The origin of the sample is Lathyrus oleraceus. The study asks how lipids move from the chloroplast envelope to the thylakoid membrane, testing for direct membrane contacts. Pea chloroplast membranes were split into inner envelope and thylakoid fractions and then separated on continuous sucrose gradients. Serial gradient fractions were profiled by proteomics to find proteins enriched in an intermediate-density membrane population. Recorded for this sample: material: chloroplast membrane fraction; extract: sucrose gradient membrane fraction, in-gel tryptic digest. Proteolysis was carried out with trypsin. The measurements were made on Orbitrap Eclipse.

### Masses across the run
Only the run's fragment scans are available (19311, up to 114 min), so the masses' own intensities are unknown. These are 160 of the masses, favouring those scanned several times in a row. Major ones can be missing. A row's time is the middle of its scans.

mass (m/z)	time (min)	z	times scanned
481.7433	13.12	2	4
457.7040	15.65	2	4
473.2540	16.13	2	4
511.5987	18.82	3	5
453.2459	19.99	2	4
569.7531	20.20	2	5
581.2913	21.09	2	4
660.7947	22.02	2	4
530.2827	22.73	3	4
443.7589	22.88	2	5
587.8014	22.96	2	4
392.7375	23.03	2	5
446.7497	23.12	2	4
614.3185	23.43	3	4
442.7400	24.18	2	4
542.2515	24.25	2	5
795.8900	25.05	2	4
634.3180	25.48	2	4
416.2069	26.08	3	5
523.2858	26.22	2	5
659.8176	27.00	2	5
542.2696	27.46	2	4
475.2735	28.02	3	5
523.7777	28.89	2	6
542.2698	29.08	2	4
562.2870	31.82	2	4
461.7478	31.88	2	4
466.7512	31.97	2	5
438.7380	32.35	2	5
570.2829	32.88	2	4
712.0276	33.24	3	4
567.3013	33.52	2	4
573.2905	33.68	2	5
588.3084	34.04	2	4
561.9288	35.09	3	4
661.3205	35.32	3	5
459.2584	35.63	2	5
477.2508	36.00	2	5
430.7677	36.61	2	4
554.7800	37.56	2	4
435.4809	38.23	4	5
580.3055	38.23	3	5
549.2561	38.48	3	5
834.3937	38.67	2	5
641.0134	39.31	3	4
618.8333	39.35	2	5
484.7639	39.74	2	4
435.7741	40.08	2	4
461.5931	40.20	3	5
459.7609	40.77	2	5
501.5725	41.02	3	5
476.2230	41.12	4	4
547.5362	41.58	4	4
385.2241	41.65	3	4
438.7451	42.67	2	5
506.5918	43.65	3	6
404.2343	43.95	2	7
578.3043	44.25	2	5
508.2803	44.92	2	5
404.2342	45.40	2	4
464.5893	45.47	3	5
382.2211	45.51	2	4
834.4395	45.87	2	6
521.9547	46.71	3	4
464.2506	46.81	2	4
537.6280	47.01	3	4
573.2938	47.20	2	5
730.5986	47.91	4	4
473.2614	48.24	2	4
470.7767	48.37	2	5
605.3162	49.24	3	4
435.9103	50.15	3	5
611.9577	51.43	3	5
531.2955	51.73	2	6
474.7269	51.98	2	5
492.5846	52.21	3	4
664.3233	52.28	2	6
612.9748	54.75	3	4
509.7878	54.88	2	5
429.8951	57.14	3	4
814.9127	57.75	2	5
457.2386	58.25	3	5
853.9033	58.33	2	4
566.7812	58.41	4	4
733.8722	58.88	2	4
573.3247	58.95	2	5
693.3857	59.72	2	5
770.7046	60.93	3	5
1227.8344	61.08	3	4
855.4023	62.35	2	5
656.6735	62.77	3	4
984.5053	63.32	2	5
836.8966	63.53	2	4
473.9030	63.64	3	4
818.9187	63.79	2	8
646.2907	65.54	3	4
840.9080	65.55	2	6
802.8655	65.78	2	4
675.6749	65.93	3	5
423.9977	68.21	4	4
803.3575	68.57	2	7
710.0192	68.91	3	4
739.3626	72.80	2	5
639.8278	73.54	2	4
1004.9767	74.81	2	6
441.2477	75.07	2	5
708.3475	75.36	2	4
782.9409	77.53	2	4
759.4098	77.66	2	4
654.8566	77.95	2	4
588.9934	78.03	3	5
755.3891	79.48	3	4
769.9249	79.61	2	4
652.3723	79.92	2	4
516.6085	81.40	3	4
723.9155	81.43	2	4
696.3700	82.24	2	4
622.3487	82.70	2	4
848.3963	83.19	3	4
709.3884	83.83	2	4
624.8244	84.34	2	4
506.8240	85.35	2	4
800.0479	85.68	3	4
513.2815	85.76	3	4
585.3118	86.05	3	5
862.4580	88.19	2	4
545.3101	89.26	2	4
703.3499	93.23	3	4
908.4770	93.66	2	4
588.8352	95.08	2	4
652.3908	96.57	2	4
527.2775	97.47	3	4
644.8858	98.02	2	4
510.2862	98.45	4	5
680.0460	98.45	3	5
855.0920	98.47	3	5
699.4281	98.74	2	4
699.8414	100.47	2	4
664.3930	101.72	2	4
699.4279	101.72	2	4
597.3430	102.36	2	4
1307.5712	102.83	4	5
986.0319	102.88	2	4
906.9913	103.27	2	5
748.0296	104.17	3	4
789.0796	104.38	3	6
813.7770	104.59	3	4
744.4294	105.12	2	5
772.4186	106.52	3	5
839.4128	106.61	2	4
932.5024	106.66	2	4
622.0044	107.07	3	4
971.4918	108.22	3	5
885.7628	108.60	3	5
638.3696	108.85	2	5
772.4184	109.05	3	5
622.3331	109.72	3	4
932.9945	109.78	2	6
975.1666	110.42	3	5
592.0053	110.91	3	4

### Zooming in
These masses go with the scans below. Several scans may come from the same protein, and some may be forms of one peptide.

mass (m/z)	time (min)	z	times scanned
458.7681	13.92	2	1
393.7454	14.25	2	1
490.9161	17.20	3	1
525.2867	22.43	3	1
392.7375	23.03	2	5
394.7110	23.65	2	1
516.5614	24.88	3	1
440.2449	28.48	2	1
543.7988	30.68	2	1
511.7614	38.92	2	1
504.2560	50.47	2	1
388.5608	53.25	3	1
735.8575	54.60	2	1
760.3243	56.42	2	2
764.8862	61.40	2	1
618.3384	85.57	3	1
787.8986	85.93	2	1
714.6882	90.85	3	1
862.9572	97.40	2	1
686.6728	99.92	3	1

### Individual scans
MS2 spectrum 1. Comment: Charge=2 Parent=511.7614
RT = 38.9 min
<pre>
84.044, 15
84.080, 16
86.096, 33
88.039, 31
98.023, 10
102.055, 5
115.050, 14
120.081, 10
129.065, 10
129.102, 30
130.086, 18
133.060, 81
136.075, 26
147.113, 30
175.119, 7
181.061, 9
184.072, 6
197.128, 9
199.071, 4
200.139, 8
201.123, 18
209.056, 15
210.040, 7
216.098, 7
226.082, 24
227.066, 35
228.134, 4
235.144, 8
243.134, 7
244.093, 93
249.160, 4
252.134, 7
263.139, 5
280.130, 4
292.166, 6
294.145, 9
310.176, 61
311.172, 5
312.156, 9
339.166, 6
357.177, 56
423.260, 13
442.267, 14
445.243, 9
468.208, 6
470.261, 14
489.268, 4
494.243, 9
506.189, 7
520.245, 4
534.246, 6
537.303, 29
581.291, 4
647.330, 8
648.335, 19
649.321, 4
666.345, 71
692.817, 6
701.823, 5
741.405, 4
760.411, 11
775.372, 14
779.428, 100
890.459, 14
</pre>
Assignments: imm. E-H2O at 84.044; imm. K-NH3 at 84.080; imm. L/I at 86.096; a1 at 88.039; imm. E at 102.055; y1-H2O at 129.102; y1-NH3 at 130.086; imm. Y at 136.075; y1 at 147.113; NI-CO internal at 200.139; a2 at 216.098; b2-H2O at 226.082; b2-NH3 at 227.066; NI internal at 228.134; IE internal at 243.134; b2 at 244.093; y2-H2O at 292.166; y2 at 310.176; b3-H2O at 339.166; b3 at 357.177; y3 at 423.260; y7-H2O++ at 445.243; b4-H2O at 468.208; IENI internal at 470.261; y4 at 537.303; y5-H2O at 648.335; y5-NH3 at 649.321; y5 at 666.345; y6 at 779.428; y7-NH3 at 890.459
Ranked matches:
- DQIENIYK, confident, 99%
Source protein: Acyl-activating enzyme 16 (KIW84_052949, A0A9D5AI35)

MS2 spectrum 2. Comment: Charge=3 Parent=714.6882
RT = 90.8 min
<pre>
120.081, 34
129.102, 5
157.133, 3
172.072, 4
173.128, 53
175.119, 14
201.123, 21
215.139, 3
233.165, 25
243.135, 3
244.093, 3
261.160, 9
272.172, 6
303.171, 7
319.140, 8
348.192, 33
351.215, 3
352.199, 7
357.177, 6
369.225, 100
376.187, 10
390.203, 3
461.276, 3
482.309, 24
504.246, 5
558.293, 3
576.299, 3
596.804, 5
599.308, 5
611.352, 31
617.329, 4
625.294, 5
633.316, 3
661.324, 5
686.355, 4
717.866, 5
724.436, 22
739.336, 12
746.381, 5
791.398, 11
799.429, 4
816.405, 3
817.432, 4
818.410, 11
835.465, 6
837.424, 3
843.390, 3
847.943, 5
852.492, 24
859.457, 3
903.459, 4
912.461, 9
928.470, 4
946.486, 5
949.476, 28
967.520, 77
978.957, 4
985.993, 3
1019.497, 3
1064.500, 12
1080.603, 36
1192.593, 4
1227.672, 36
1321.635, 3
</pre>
Assignments: imm. F at 120.081; b2 at 172.072; y1 at 175.119; b3 at 319.140; FEL internal at 390.203; y10++ at 596.804; y5 at 625.294; y11++ at 661.324; y12++ at 717.866; y6 at 739.336; y13++ at 791.398; y14++ at 847.943; y15-H2O++ at 903.459; y15++ at 912.461; y8 at 949.476; y16++ at 985.993; y9 at 1064.500; y10 at 1192.593; y11 at 1321.635
Ranked matches:
- NGFELFLEKDPLNSEAYR, confident, 99%
Source protein: Protein SLOW GREEN 1, chloroplastic (KIW84_061846, A0A9D5A511)

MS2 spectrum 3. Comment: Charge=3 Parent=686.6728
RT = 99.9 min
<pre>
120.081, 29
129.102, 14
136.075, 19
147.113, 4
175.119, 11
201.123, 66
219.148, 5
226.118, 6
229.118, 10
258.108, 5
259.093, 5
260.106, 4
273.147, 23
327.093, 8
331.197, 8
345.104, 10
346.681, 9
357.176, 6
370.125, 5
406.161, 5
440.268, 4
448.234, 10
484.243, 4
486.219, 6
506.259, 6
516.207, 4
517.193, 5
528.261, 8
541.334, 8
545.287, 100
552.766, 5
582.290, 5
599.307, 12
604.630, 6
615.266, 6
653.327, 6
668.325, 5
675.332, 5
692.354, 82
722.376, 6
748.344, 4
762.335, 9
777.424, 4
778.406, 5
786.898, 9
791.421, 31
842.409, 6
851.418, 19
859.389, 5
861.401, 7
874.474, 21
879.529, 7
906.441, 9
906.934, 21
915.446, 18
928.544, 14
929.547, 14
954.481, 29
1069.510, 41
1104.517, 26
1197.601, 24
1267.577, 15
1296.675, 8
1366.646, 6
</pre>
Assignments: imm. F at 120.081; imm. Y at 136.075; y1 at 175.119; a2 at 201.123; b2 at 229.118; QE internal at 258.108; EE internal at 259.093; y4++ at 273.147; y5++ at 346.681; b3 at 357.176; EEF internal at 406.161; y3 at 448.234; b4 at 486.219; VKDY internal at 506.259; y4-NH3 at 528.261; y4 at 545.287; b9++ at 552.766; y9++ at 599.307; b5 at 615.266; y5-NH3 at 675.332; y5 at 692.354; y11++ at 722.376; b6 at 762.335; y12++ at 786.898; y6 at 791.421; y13-H2O++ at 842.409; y13++ at 851.418; b7 at 861.401; y14-H2O++ at 906.441; y14-NH3++ at 906.934; y14++ at 915.446; y7 at 954.481; y8 at 1069.510; b9 at 1104.517; y9 at 1197.601; b10 at 1267.577; y10 at 1296.675; b11 at 1366.646
Ranked matches:
- DLQEEFVKDYVFPC[Carbamidomethyl]LR, confident, 99%
Source protein: argininosuccinate synthase (KIW84_042023, A0A9D4XBQ5)

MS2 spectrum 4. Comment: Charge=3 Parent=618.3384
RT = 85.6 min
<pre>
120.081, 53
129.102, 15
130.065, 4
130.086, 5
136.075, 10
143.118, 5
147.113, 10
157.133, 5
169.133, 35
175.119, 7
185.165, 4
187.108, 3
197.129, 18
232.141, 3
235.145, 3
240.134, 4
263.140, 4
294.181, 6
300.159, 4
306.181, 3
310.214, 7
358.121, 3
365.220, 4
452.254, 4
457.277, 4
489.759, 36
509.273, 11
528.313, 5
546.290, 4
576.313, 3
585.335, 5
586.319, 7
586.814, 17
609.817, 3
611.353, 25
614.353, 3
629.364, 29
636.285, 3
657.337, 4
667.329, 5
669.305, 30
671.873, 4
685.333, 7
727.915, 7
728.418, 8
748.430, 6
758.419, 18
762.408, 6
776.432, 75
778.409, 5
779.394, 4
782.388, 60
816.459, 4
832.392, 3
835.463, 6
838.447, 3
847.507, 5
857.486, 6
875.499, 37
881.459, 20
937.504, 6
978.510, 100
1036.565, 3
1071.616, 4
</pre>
Assignments: imm. F at 120.081; y1-H2O at 129.102; y1-NH3 at 130.086; y1 at 147.113; VP-CO internal at 169.133; VP internal at 197.129; y2 at 294.181; b7-H2O++ at 306.181; PVL internal at 310.214; y3 at 365.220; y4 at 452.254; b5 at 457.277; y9++ at 489.759; y5 at 509.273; b6 at 528.313; b7-H2O at 611.353; b7 at 629.364; y6 at 669.305; b8-H2O at 758.419; b8 at 776.432; y7 at 782.388; a9 at 847.507; b9-H2O at 857.486; b9 at 875.499; y8 at 881.459; y9 at 978.510; b11 at 1071.616
Ranked matches:
- KGSIAATFVPVLC[Carbamidomethyl]GSAFK, confident, 99%
Source protein: Elongation factor G, chloroplastic (KIW84_042149, A0A9D4XAI7)

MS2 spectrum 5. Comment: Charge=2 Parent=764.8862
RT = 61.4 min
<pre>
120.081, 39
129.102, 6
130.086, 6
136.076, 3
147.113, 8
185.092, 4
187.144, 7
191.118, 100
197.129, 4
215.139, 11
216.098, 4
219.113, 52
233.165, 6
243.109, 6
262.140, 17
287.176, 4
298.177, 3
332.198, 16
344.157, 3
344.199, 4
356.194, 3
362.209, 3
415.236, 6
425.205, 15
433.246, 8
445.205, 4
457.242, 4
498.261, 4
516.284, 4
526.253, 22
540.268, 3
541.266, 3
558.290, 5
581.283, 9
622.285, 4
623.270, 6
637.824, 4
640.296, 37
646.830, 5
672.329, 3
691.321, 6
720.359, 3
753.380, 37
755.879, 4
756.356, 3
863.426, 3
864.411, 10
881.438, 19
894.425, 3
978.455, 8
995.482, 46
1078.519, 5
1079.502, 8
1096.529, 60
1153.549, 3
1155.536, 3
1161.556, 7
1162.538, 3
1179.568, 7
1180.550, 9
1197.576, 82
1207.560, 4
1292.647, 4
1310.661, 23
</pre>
Assignments: imm. F at 120.081; y1-H2O at 129.102; y1-NH3 at 130.086; imm. Y at 136.076; y1 at 147.113; LT-CO internal at 187.144; a2 at 191.118; LT-H2O internal at 197.129; LT internal at 215.139; TN internal at 216.098; b2 at 219.113; NQ internal at 243.109; y2 at 262.140; b3 at 332.198; TNQ internal at 344.157; FLT-H2O internal at 344.199; NQL internal at 356.194; FLT internal at 362.209; b4-H2O at 415.236; y3 at 425.205; b4 at 433.246; TTNQ internal at 445.205; TNQL internal at 457.242; b5-H2O at 516.284; y4 at 526.253; y5-H2O at 622.285; y5-NH3 at 623.270; y5 at 640.296; y11-H2O++ at 646.830; y12-H2O++ at 720.359; y6 at 753.380; precursor-H2O++ at 755.879; y7-H2O at 863.426; y7-NH3 at 864.411; y7 at 881.438; y8-NH3 at 978.455; y8 at 995.482; y9-H2O at 1078.519; y9-NH3 at 1079.502; y9 at 1096.529; y10-H2O at 1179.568; y10-NH3 at 1180.550; y10 at 1197.576; y11-H2O at 1292.647; y11 at 1310.661
Ranked matches:
- AFLTTNQLNTYDK, confident, 99%
Source protein: Zeta-carotene desaturase (KIW84_063968, A0A9D5A5I4)

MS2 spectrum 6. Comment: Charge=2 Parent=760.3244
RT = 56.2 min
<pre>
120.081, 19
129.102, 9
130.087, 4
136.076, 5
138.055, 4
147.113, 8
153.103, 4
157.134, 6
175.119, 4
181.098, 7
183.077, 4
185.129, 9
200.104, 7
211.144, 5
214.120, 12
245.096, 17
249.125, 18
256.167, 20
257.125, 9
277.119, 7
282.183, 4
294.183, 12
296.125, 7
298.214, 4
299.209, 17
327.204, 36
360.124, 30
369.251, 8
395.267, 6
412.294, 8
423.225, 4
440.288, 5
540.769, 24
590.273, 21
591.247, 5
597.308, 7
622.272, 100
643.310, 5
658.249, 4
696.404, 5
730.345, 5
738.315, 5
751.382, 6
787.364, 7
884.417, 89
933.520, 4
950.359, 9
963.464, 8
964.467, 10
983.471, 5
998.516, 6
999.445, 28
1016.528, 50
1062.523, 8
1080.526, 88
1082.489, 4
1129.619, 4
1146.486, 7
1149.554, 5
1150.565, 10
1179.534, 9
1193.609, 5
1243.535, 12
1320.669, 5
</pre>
Assignments: imm. F at 120.081; y1-H2O at 129.102; y1-NH3 at 130.087; imm. Y at 136.076; y1 at 147.113; a2 at 249.125; b2 at 277.119; y2 at 294.183; PM[Oxidation]D internal at 360.124; y3 at 423.225; y11-CH4SO++ at 590.273; PGSGYE internal at 591.247; y11++ at 622.272; y5 at 643.310; y6 at 730.345; y7 at 787.364; y8 at 884.417; y9 at 999.445; y10-CH4SO at 1082.489; y10 at 1146.486; y11-CH4SO at 1179.534; y11 at 1243.535
Ranked matches:
- FEPM[Oxidation]DPGSGYEFK, confident, 99%
Source protein: Elongation factor G, chloroplastic (KIW84_042149, A0A9D4XAI7)

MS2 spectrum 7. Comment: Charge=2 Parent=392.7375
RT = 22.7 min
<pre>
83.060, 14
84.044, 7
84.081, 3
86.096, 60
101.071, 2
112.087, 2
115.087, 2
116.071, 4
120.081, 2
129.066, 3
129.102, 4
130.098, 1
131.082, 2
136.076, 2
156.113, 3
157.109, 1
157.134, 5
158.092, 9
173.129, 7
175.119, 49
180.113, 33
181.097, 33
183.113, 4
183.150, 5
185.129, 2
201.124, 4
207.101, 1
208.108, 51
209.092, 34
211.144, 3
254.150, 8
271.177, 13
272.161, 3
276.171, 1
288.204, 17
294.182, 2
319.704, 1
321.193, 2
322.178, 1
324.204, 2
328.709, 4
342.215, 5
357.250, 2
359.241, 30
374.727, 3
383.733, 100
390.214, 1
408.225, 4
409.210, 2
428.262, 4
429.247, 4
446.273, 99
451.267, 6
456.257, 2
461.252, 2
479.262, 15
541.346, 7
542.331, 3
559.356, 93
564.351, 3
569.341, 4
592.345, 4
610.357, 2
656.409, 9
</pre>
Assignments: imm. Q-NH3 at 84.044; imm. L/I at 86.096; a1 at 101.071; imm. R-NH3 at 112.087; y1-H2O at 157.109; AI-CO internal at 157.134; y1-NH3 at 158.092; LS-CO internal at 173.129; y1 at 175.119; LS-H2O internal at 183.113; PL-CO internal at 183.150; AI internal at 185.129; LS internal at 201.124; b2-H2O at 208.108; b2-NH3 at 209.092; PL internal at 211.144; LSA-H2O internal at 254.150; y2-NH3 at 271.177; LSA internal at 272.161; y2 at 288.204; y6-H2O++ at 319.704; b3-H2O at 321.193; b3-NH3 at 322.178; y6++ at 328.709; y3-NH3 at 342.215; y3 at 359.241; precursor-H2O++ at 383.733; b4-H2O at 408.225; b4-NH3 at 409.210; y4-H2O at 428.262; y4-NH3 at 429.247; y4 at 446.273; b5-H2O at 479.262; y5-H2O at 541.346; y5-NH3 at 542.331; y5 at 559.356; b6-H2O at 592.345; b6 at 610.357; y6 at 656.409
Ranked matches:
- QPLSAIR, confident, 99%
Source protein: Uncharacterized protein (KIW84_076842, A0A9D4VZA9)

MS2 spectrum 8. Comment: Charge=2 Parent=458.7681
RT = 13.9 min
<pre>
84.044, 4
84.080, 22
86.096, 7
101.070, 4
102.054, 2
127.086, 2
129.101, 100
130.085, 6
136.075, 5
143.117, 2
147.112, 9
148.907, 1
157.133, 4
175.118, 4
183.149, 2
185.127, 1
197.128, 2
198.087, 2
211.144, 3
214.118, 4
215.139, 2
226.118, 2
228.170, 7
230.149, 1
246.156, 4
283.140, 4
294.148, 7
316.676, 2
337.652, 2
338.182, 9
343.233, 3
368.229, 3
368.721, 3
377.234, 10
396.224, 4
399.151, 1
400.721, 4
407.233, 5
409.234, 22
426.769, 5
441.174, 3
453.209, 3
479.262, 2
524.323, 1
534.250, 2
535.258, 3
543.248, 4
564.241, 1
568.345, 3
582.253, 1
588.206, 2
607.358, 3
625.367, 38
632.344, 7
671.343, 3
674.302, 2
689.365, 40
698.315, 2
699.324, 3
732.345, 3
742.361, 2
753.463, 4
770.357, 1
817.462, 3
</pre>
Assignments: imm. Q-NH3 at 84.044; imm. K-NH3 at 84.080; imm. L/I at 86.096; imm. Q at 101.070; y1-H2O at 129.101; y1-NH3 at 130.085; y1 at 147.112; b2-NH3 at 211.144; b2 at 228.170; y2-CH4SO at 230.149; GPQ internal at 283.140; y2 at 294.148; y5++ at 316.676; y3-CH4SO at 343.233; y7-CH4SO++ at 377.234; GPQL internal at 396.224; y7-NH3++ at 400.721; y3 at 407.233; y7++ at 409.234; precursor-CH4SO++ at 426.769; y5-CH4SO at 568.345; y6-CH4SO at 625.367; y5 at 632.344; y6 at 689.365; y7-CH4SO at 753.463; y7 at 817.462
Ranked matches:
- VKGPQLM[Oxidation]K, confident, 99%
Source protein: Acyl-activating enzyme 16 (KIW84_052949, A0A9D5AI35)

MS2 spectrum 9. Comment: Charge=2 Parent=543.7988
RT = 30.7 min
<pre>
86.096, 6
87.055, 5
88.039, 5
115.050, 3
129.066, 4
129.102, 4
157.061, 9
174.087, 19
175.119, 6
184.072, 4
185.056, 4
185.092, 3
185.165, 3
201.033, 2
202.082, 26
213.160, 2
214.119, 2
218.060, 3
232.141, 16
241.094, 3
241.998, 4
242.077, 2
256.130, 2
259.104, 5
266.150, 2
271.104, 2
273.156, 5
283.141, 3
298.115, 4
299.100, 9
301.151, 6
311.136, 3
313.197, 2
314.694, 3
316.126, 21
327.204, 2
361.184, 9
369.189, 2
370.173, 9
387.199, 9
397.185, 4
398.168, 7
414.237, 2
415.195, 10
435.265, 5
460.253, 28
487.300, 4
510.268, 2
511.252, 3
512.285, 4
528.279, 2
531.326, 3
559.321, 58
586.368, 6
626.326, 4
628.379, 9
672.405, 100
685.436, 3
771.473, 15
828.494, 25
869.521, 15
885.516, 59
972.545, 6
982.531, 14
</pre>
Assignments: imm. L/I at 86.096; a1 at 87.055; GG internal at 115.050; a2 at 174.087; y1 at 175.119; b2-H2O at 184.072; b2-NH3 at 185.056; VI-CO internal at 185.165; b2 at 202.082; VI internal at 213.160; GGV internal at 214.119; y2 at 232.141; b3-H2O at 241.094; b3-NH3 at 242.077; b3 at 259.104; b4-H2O at 298.115; b4-NH3 at 299.100; SGGV internal at 301.151; b4 at 316.126; GGVI internal at 327.204; y3 at 361.184; a5 at 387.199; b5-H2O at 397.185; b5-NH3 at 398.168; b5 at 415.195; y4 at 460.253; b6-H2O at 510.268; b6-NH3 at 511.252; b6 at 528.279; y5 at 559.321; y6 at 672.405; y7 at 771.473; y8 at 828.494; y9 at 885.516; y10 at 972.545
Ranked matches:
- NSGGVIVVEGR, confident, 99%
Source protein: Acyl-activating enzyme 16 (KIW84_052949, A0A9D5AI35)
Probable co-eluting peptide: RGVPTDTTGDPGVTVR/3 at m/z 543.28, with b3 at 313.197; y5 at 531.326; b6 at 626.326; y6 at 628.379

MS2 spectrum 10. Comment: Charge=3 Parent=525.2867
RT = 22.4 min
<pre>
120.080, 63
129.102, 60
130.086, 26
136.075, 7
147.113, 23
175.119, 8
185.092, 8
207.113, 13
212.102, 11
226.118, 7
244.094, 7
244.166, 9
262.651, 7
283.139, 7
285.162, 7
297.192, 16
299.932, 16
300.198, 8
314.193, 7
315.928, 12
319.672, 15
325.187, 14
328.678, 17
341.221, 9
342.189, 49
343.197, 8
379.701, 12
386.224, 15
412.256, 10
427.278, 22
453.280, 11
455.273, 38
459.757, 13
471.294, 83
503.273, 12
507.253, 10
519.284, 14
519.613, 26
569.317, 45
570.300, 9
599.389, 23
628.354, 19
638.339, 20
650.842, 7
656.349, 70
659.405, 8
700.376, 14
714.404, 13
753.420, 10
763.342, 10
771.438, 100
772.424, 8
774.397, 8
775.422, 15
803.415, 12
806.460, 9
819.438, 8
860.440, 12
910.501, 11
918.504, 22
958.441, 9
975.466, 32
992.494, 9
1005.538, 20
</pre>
Assignments: imm. F at 120.080; y1-H2O at 129.102; y1-NH3 at 130.086; y1 at 147.113; PGG internal at 212.102; b5++ at 285.162; y6++ at 300.198; a3 at 314.193; b6-H2O++ at 319.672; PGGL internal at 325.187; b6++ at 328.678; b3 at 342.189; y8++ at 386.224; a4 at 427.278; b4 at 455.273; y9++ at 459.757; y5 at 471.294; y10++ at 503.273; precursor-H2O+++ at 519.284; precursor-NH3+++ at 519.613; b5 at 569.317; y6 at 599.389; a6 at 628.354; b6-H2O at 638.339; b6 at 656.349; y14-H2O++ at 700.376; y8-H2O at 753.420; y8 at 771.438; a7 at 775.422; b7 at 803.415; b8 at 860.440; y9 at 918.504; b9-NH3 at 958.441; b9 at 975.466; y10 at 1005.538
Ranked matches:
- RGQINSFGDKPGGLK, confident, 99%
Source protein: Elongation factor G, chloroplastic (KIW84_042149, A0A9D4XAI7)

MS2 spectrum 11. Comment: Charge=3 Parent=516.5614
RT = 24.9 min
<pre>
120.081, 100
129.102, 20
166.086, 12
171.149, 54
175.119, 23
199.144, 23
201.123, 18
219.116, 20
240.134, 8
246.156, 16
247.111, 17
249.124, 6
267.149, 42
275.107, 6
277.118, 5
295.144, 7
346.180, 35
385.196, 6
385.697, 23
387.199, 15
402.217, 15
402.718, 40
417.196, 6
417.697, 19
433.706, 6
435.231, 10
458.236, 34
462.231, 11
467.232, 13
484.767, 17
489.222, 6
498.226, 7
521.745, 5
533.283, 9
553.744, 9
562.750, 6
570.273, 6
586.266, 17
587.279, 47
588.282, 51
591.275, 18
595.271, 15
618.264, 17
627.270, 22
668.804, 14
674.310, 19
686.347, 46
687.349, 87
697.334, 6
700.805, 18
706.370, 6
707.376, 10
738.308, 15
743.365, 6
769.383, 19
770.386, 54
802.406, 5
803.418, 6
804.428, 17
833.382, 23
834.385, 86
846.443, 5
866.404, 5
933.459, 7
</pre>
Assignments: imm. F at 120.081; y1 at 175.119; y2 at 246.156; a2 at 267.149; b2 at 295.144; y7++ at 433.706; y4 at 462.231; y8-H2O++ at 489.222; y8++ at 498.226; y9-H2O++ at 553.744; y9++ at 562.750; y5 at 591.275; y10-CH4SO++ at 595.271; y10-H2O++ at 618.264; y10++ at 627.270; y11-CH4SO++ at 668.804; y6-CH4SO at 674.310; y11++ at 700.805; y6 at 738.308; y7-CH4SO at 802.406; y7 at 866.404
Ranked matches:
- FFEEEKM[Oxidation]ESEAR, confident, 99%
Source protein: Protein SLOW GREEN 1, chloroplastic (KIW84_061846, A0A9D5A511)
Probable co-eluting peptide: VVM[Oxidation]VEAPDR/2 at m/z 516.26, with b2 at 199.144; b3 at 346.180; y3 at 387.199; y4 at 458.236; y5 at 587.279; y6 at 686.347; y7 at 833.382

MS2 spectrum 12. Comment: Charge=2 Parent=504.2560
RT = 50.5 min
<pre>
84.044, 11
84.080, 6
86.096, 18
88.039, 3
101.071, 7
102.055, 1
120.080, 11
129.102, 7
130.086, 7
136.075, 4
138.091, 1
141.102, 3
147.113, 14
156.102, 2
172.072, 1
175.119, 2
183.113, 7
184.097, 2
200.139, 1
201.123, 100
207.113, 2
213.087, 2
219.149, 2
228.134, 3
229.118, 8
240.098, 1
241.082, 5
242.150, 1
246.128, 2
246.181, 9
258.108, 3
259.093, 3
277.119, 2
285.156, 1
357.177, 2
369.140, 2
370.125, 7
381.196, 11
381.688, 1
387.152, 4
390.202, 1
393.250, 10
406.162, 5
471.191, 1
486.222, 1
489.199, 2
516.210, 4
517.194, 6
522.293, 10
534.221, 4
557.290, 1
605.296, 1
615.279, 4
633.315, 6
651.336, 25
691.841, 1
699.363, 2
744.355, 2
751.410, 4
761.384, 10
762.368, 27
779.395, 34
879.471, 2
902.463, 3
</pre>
Against scan 3, this peptide measures about 1050.50 Da lighter. Shared peaks include that scan's b2, b3 and b4. Shifted by that mass, divided by the ion's charge: scan 3's y10 to 246.181 (y2 here), y14++ to 390.202 (y6++ here).
Assignments: imm. E-H2O at 84.044; imm. K-NH3 at 84.080; imm. L/I at 86.096; a1 at 88.039; imm. Q at 101.071; imm. E at 102.055; imm. F at 120.080; y1-H2O at 129.102; y1-NH3 at 130.086; y1 at 147.113; a2 at 201.123; b2 at 229.118; QE-H2O internal at 240.098; EE-H2O internal at 241.082; LQ internal at 242.150; y2 at 246.181; QE internal at 258.108; EE internal at 259.093; EF internal at 277.119; b3 at 357.177; QEE-H2O internal at 369.140; y6-H2O++ at 381.196; y6-NH3++ at 381.688; QEE internal at 387.152; y6++ at 390.202; y3 at 393.250; EEF internal at 406.162; b4 at 486.222; y4 at 522.293; QEEF internal at 534.221; y5 at 651.336; y6-H2O at 761.384; y6-NH3 at 762.368; y6 at 779.395
Ranked matches:
- DLQEEFVK, confident, 99%
Source protein: argininosuccinate synthase (KIW84_042023, A0A9D4XBQ5)

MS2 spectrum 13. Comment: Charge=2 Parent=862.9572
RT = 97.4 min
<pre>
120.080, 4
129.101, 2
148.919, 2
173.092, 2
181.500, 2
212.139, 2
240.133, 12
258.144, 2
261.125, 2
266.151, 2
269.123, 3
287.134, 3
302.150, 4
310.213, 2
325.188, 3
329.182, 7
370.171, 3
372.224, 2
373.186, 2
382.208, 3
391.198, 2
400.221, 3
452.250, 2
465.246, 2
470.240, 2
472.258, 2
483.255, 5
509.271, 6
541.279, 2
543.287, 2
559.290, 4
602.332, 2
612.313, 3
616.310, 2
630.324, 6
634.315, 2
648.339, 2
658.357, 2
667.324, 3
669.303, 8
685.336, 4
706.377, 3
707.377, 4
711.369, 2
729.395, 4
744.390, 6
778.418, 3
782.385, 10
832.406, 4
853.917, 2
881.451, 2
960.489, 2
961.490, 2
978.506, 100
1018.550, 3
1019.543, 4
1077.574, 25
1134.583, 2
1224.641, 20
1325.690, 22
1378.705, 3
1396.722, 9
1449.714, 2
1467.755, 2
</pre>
Relative to scan 4, the neutral mass is about 128.09 Da lighter. The peaks in common include scan 4's y4, y5, y6, y7, y8 and y9. Shifted by that mass: that scan's b5 to 329.182 (b4 here), b6 to 400.221 (b5 here), b8 to 648.339 (b7 here).
Assignments: imm. F at 120.080; y1-H2O at 129.101; AT internal at 173.092; b3-H2O at 240.133; b3 at 258.144; PVL internal at 310.213; b4 at 329.182; a5 at 372.224; b5-H2O at 382.208; AATF internal at 391.198; b5 at 400.221; y4 at 452.250; PVLC[Carbamidomethyl] internal at 470.240; b6-H2O at 483.255; y5 at 509.271; b7-H2O at 630.324; b7 at 648.339; y6 at 669.303; b8-H2O at 729.395; y7 at 782.385; y8 at 881.451; y9-H2O at 960.489; y9-NH3 at 961.490; y9 at 978.506; y10 at 1077.574; y11 at 1224.641; y12 at 1325.690; y13-H2O at 1378.705; y13 at 1396.722; y14 at 1467.755
Ranked matches:
- GSIAATFVPVLC[Carbamidomethyl]GSAFK, confident, 99%
Source protein: Elongation factor G, chloroplastic (KIW84_042149, A0A9D4XAI7)

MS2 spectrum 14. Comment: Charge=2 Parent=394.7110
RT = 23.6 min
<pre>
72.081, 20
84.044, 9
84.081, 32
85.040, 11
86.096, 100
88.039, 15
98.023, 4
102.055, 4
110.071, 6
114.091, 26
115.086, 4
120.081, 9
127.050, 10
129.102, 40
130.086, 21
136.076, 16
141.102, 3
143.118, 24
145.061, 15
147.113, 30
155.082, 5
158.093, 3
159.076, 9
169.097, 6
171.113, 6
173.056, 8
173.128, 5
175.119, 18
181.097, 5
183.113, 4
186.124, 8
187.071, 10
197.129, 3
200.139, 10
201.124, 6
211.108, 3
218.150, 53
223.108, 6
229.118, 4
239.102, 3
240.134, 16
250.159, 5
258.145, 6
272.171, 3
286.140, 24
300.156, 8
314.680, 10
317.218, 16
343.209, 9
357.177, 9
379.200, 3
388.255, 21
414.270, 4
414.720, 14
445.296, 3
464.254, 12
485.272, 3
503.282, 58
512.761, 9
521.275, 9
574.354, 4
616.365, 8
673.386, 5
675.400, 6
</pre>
Assignments: imm. K-NH3 at 84.081; imm. L/I at 86.096; imm. D at 88.039; y1-H2O at 129.102; y1-NH3 at 130.086; y1 at 147.113; y2-H2O at 200.139; a2 at 201.124; b2-H2O at 211.108; y2 at 218.150; b2 at 229.118; a3 at 258.145; b3 at 286.140; LDA internal at 300.156; GLDA internal at 357.177; y5-H2O at 485.272; y5 at 503.282
Ranked matches:
- LDGGLDAK, tentative, 55%
- DGINEIK, doubtful, 5%
Source protein: PWI domain-containing protein (KIW84_075687, A0A9D4VVZ1), if the peptide is right

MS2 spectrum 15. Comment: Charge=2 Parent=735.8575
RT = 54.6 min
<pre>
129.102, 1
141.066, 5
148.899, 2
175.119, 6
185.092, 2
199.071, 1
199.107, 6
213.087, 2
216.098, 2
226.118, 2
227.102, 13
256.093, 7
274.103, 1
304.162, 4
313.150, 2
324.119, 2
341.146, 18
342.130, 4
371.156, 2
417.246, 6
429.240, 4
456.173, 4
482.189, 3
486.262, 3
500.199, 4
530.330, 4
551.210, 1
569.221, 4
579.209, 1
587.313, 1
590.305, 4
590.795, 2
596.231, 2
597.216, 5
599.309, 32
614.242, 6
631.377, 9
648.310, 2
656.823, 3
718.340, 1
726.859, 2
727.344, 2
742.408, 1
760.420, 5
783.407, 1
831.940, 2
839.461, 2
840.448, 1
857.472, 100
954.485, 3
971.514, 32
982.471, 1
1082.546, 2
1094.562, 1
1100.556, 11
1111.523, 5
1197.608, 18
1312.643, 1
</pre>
Assignments: b2-H2O at 141.066; y1 at 175.119; DP-CO internal at 185.092; PE-CO internal at 199.107; DP internal at 213.087; PE internal at 227.102; b3-H2O at 256.093; b3 at 274.103; y2 at 304.162; DPE-H2O internal at 324.119; PEN internal at 341.146; DPE internal at 342.130; b4 at 371.156; y3 at 417.246; y7++ at 429.240; DPEN internal at 456.173; b5-H2O at 482.189; y8++ at 486.262; b5 at 500.199; y4 at 530.330; y10-H2O++ at 590.305; y10-NH3++ at 590.795; b6-H2O at 596.231; b6-NH3 at 597.216; y10++ at 599.309; b6 at 614.242; y5 at 631.377; y11-NH3++ at 648.310; y11++ at 656.823; precursor-H2O++ at 726.859; precursor-NH3++ at 727.344; y6-H2O at 742.408; y6 at 760.420; y7-H2O at 839.461; y7-NH3 at 840.448; y7 at 857.472; y8-NH3 at 954.485; y8 at 971.514; y9-H2O at 1082.546; y9 at 1100.556; y10 at 1197.608; y11 at 1312.643
Ranked matches:
- GTDPENPETIIER, confident, 99%
Source protein: Elongation factor G, chloroplastic (KIW84_042149, A0A9D4XAI7)

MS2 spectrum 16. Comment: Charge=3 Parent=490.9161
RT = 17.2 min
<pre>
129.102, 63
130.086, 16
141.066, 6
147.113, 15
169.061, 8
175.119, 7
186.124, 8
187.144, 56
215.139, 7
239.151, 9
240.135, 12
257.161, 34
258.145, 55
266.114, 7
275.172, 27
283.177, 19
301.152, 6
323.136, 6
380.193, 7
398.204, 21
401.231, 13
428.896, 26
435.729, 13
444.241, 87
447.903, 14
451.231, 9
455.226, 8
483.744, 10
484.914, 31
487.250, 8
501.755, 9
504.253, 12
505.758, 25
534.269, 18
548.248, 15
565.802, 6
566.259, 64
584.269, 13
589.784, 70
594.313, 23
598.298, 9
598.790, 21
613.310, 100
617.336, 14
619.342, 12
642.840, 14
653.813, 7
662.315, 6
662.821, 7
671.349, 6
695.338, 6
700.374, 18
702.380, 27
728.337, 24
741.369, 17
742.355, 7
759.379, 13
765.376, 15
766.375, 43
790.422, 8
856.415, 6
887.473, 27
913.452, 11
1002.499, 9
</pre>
Assignments: y1-H2O at 129.102; y1-NH3 at 130.086; y1 at 147.113; b2-H2O at 169.061; GK internal at 186.124; y2-H2O at 257.161; y2-NH3 at 258.145; b3-H2O at 266.114; y2 at 275.172; PGK internal at 283.177; GKD internal at 301.152; b4-H2O at 323.136; PGKD internal at 398.204; PFR internal at 401.231; y11+++ at 428.896; y7-NH3++ at 435.729; y7++ at 444.241; y12+++ at 447.903; b5-H2O at 451.231; b9-H2O++ at 483.744; precursor-H2O+++ at 484.914; y4 at 487.250; y8++ at 501.755; y9++ at 565.802; b6-H2O at 566.259; b6 at 584.269; b11-H2O++ at 589.784; y10++ at 594.313; b11++ at 598.790; PFRPD internal at 613.310; y11++ at 642.840; b12-H2O++ at 653.813; b12++ at 662.821; y12++ at 671.349; PFRPDQ internal at 741.369; y6 at 790.422; y7 at 887.473; y8 at 1002.499
Ranked matches:
- EGPGKDPFRPDQK, confident, 99%
Source protein: Zeta-carotene desaturase (KIW84_063968, A0A9D5A5I4)

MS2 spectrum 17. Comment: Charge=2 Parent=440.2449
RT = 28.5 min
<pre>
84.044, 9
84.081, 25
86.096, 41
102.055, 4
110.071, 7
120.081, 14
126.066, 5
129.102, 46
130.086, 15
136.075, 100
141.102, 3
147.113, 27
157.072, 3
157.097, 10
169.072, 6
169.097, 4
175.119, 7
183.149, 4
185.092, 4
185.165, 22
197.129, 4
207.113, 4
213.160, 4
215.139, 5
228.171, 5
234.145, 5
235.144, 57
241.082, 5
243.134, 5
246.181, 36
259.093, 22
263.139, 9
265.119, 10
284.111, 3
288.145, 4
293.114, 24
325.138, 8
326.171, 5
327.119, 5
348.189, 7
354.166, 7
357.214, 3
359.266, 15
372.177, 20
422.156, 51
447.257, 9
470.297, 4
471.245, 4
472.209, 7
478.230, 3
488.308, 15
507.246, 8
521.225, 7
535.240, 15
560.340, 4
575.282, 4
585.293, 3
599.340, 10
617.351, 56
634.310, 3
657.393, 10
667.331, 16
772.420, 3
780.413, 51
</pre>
Assignments: imm. E-H2O at 84.044; imm. K-NH3 at 84.081; imm. L/I at 86.096; imm. E at 102.055; y1-H2O at 129.102; y1-NH3 at 130.086; imm. Y at 136.075; y1 at 147.113; IV-CO internal at 185.165; IV internal at 213.160; EI-CO internal at 215.139; y2-H2O at 228.171; a2 at 235.144; EE-H2O internal at 241.082; EI internal at 243.134; y2 at 246.181; EE internal at 259.093; b2 at 263.139; YE-CO internal at 265.119; YE internal at 293.114; EEI-H2O internal at 354.166; y3 at 359.266; EEI internal at 372.177; YEE internal at 422.156; y4-H2O at 470.297; EEIV internal at 471.245; y4 at 488.308; b4 at 521.225; YEEI internal at 535.240; y5-H2O at 599.340; y5 at 617.351; b5 at 634.310; y6 at 780.413
Ranked matches:
- VYEEIVK, confident, 99%
Source protein: Protein SLOW GREEN 1, chloroplastic (KIW84_061846, A0A9D5A511)

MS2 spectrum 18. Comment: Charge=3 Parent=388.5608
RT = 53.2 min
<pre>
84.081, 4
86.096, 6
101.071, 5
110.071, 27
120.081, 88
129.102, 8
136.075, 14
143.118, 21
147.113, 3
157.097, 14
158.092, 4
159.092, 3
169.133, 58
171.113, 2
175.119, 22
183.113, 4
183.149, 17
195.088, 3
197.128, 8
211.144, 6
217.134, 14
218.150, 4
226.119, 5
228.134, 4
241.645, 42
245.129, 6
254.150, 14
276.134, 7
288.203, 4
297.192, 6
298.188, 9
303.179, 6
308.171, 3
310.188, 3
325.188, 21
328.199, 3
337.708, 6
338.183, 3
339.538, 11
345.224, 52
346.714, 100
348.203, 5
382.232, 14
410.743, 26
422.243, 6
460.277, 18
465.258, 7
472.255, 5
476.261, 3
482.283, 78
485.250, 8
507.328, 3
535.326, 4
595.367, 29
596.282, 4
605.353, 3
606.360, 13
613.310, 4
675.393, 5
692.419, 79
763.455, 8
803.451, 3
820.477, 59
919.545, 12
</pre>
Assignments: imm. L/I at 86.096; imm. H at 110.071; imm. F at 120.081; VG-CO internal at 129.102; GI-CO internal at 143.118; VG internal at 157.097; y1-NH3 at 158.092; PV-CO internal at 169.133; GI internal at 171.113; y1 at 175.119; PL-CO internal at 183.149; HG internal at 195.088; PV internal at 197.128; PL internal at 211.144; a2 at 217.134; GAP internal at 226.119; VGA internal at 228.134; y4++ at 241.645; b2 at 245.129; PVG internal at 254.150; y2 at 288.203; y5++ at 298.188; LHG internal at 308.171; PVGA internal at 325.188; y3-NH3 at 328.199; y10+++ at 339.538; y3 at 345.224; y6++ at 346.714; PLH internal at 348.203; y7++ at 382.232; y8++ at 410.743; y9++ at 460.277; y4-NH3 at 465.258; b5 at 472.255; y4 at 482.283; PVGAPL internal at 535.326; y5 at 595.367; y6-NH3 at 675.393; y6 at 692.419; y7 at 763.455; y8-NH3 at 803.451; y8 at 820.477; y9 at 919.545
Ranked matches:
- FPVGAPLHGIR, confident, 99%
Source protein: Zeta-carotene desaturase (KIW84_063968, A0A9D5A5I4)

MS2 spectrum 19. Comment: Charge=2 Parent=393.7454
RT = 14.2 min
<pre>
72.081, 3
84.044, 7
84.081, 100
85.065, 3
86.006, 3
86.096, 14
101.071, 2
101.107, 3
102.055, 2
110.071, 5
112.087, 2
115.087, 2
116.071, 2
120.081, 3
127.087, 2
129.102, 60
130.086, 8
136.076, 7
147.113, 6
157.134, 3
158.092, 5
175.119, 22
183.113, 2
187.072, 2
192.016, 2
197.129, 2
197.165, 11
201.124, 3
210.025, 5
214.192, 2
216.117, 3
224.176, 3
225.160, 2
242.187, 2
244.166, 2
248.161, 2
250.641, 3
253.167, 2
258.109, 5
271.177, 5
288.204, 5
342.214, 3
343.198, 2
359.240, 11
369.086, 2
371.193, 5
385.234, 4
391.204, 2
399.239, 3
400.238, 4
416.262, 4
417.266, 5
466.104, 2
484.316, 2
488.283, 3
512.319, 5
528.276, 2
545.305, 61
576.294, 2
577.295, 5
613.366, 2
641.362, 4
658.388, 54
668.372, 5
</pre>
Assignments: imm. E-H2O at 84.044; imm. K-NH3 at 84.081; imm. L/I at 86.096; a1 at 101.107; imm. E at 102.055; imm. R-NH3 at 112.087; y1-NH3 at 158.092; y1 at 175.119; a2 at 214.192; b2-H2O at 224.176; b2-NH3 at 225.160; b2 at 242.187; GEA internal at 258.109; y2-NH3 at 271.177; y2 at 288.204; y3-NH3 at 342.214; y3 at 359.240; LGEA internal at 371.193; precursor-NH3++ at 385.234; y4 at 488.283; y5-NH3 at 528.276; y5 at 545.305; y6-NH3 at 641.362; y6 at 658.388
Ranked matches:
- KLGEAIR, confident, 99%
Source protein: Protein SLOW GREEN 1, chloroplastic (KIW84_061846, A0A9D5A511)

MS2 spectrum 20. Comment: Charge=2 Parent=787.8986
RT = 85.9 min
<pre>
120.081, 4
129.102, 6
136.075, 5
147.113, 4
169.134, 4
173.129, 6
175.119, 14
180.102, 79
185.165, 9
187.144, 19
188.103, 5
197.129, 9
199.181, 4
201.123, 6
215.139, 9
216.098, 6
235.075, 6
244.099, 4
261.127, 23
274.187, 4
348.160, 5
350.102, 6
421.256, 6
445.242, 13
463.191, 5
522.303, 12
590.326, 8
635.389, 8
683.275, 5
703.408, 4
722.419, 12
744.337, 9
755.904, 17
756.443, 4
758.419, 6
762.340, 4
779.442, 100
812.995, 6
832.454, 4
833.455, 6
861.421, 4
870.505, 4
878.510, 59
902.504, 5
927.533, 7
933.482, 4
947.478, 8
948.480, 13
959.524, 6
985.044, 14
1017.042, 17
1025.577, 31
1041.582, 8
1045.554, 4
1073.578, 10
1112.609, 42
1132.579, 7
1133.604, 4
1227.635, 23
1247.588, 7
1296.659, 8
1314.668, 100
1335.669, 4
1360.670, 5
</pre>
Assignments: imm. F at 120.081; SL-CO internal at 173.129; y1 at 175.119; LT-CO internal at 187.144; b2-CH4SO at 197.129; SL internal at 201.123; LT internal at 215.139; M[Oxidation]S internal at 235.075; b2 at 261.127; y2 at 274.187; b3 at 348.160; M[Oxidation]SD internal at 350.102; y3 at 421.256; y4 at 522.303; y5 at 635.389; y6 at 722.419; precursor-CH4SO++ at 755.904; y7 at 779.442; y8 at 878.510; y9 at 1025.577; y10 at 1112.609; y11 at 1227.635; y12-H2O at 1296.659; y12 at 1314.668
Ranked matches:
- IM[Oxidation]SDSFVGSLTFVR, confident, 99%
Source protein: Elongation factor G, chloroplastic (KIW84_042149, A0A9D4XAI7)

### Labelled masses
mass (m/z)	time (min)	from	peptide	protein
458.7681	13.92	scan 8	VKGPQLM[Oxidation]K	Acyl-activating enzyme 16 (A0A9D5AI35)
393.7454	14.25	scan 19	KLGEAIR	Protein SLOW GREEN 1, chloroplastic (A0A9D5A511)
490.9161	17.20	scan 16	EGPGKDPFRPDQK	Zeta-carotene desaturase (A0A9D5A5I4)
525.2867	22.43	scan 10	RGQINSFGDKPGGLK	Elongation factor G, chloroplastic (A0A9D4XAI7)
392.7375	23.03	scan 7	QPLSAIR	Uncharacterized protein (A0A9D4VZA9)
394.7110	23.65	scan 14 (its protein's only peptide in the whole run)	LDGGLDAK (uncertain)	PWI domain-containing protein (A0A9D4VVZ1), if the peptide is right (rests on one peptide)
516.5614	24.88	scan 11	FFEEEKM[Oxidation]ESEAR	Protein SLOW GREEN 1, chloroplastic (A0A9D5A511)
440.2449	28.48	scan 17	VYEEIVK	Protein SLOW GREEN 1, chloroplastic (A0A9D5A511)
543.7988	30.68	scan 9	NSGGVIVVEGR	Acyl-activating enzyme 16 (A0A9D5AI35)
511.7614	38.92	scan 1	DQIENIYK	Acyl-activating enzyme 16 (A0A9D5AI35)
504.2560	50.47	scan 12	DLQEEFVK	argininosuccinate synthase (A0A9D4XBQ5)
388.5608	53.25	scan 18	FPVGAPLHGIR	Zeta-carotene desaturase (A0A9D5A5I4)
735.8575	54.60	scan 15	GTDPENPETIIER	Elongation factor G, chloroplastic (A0A9D4XAI7)
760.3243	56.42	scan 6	FEPM[Oxidation]DPGSGYEFK	Elongation factor G, chloroplastic (A0A9D4XAI7)
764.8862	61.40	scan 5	AFLTTNQLNTYDK	Zeta-carotene desaturase (A0A9D5A5I4)
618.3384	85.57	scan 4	KGSIAATFVPVLC[Carbamidomethyl]GSAFK	Elongation factor G, chloroplastic (A0A9D4XAI7)
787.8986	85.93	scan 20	IM[Oxidation]SDSFVGSLTFVR	Elongation factor G, chloroplastic (A0A9D4XAI7)
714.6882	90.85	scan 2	NGFELFLEKDPLNSEAYR	Protein SLOW GREEN 1, chloroplastic (A0A9D5A511)
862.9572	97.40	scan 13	GSIAATFVPVLC[Carbamidomethyl]GSAFK	Elongation factor G, chloroplastic (A0A9D4XAI7)
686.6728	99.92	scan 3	DLQEEFVKDYVFPC[Carbamidomethyl]LR	argininosuccinate synthase (A0A9D4XBQ5)

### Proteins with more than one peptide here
- Scans 1, 8 and 9: 3 peptides of Acyl-activating enzyme 16 (KIW84_052949, A0A9D5AI35). These scans cover residues 529-536, 574-584 and 711-718 of its 738 residues.
- Scans 2, 11, 17 and 19: 4 peptides of Protein SLOW GREEN 1, chloroplastic (KIW84_061846, A0A9D5A511). These scans cover residues 174-180, 214-231, 257-268 and 290-296 of its 362 residues.
- Scans 3 and 12: 2 peptides of argininosuccinate synthase (KIW84_042023, A0A9D4XBQ5). These scans cover residues 141-156 of its 478 residues.
- Scans 4, 6, 10, 13, 15 and 20: 6 peptides of Elongation factor G, chloroplastic (KIW84_042149, A0A9D4XAI7). These scans cover residues 329-346, 372-384, 399-412, 596-608 and 710-724 of its 779 residues.
- Scans 5, 16 and 18: 3 peptides of Zeta-carotene desaturase (KIW84_063968, A0A9D5A5I4). These scans cover residues 168-191 and 495-507 of its 576 residues.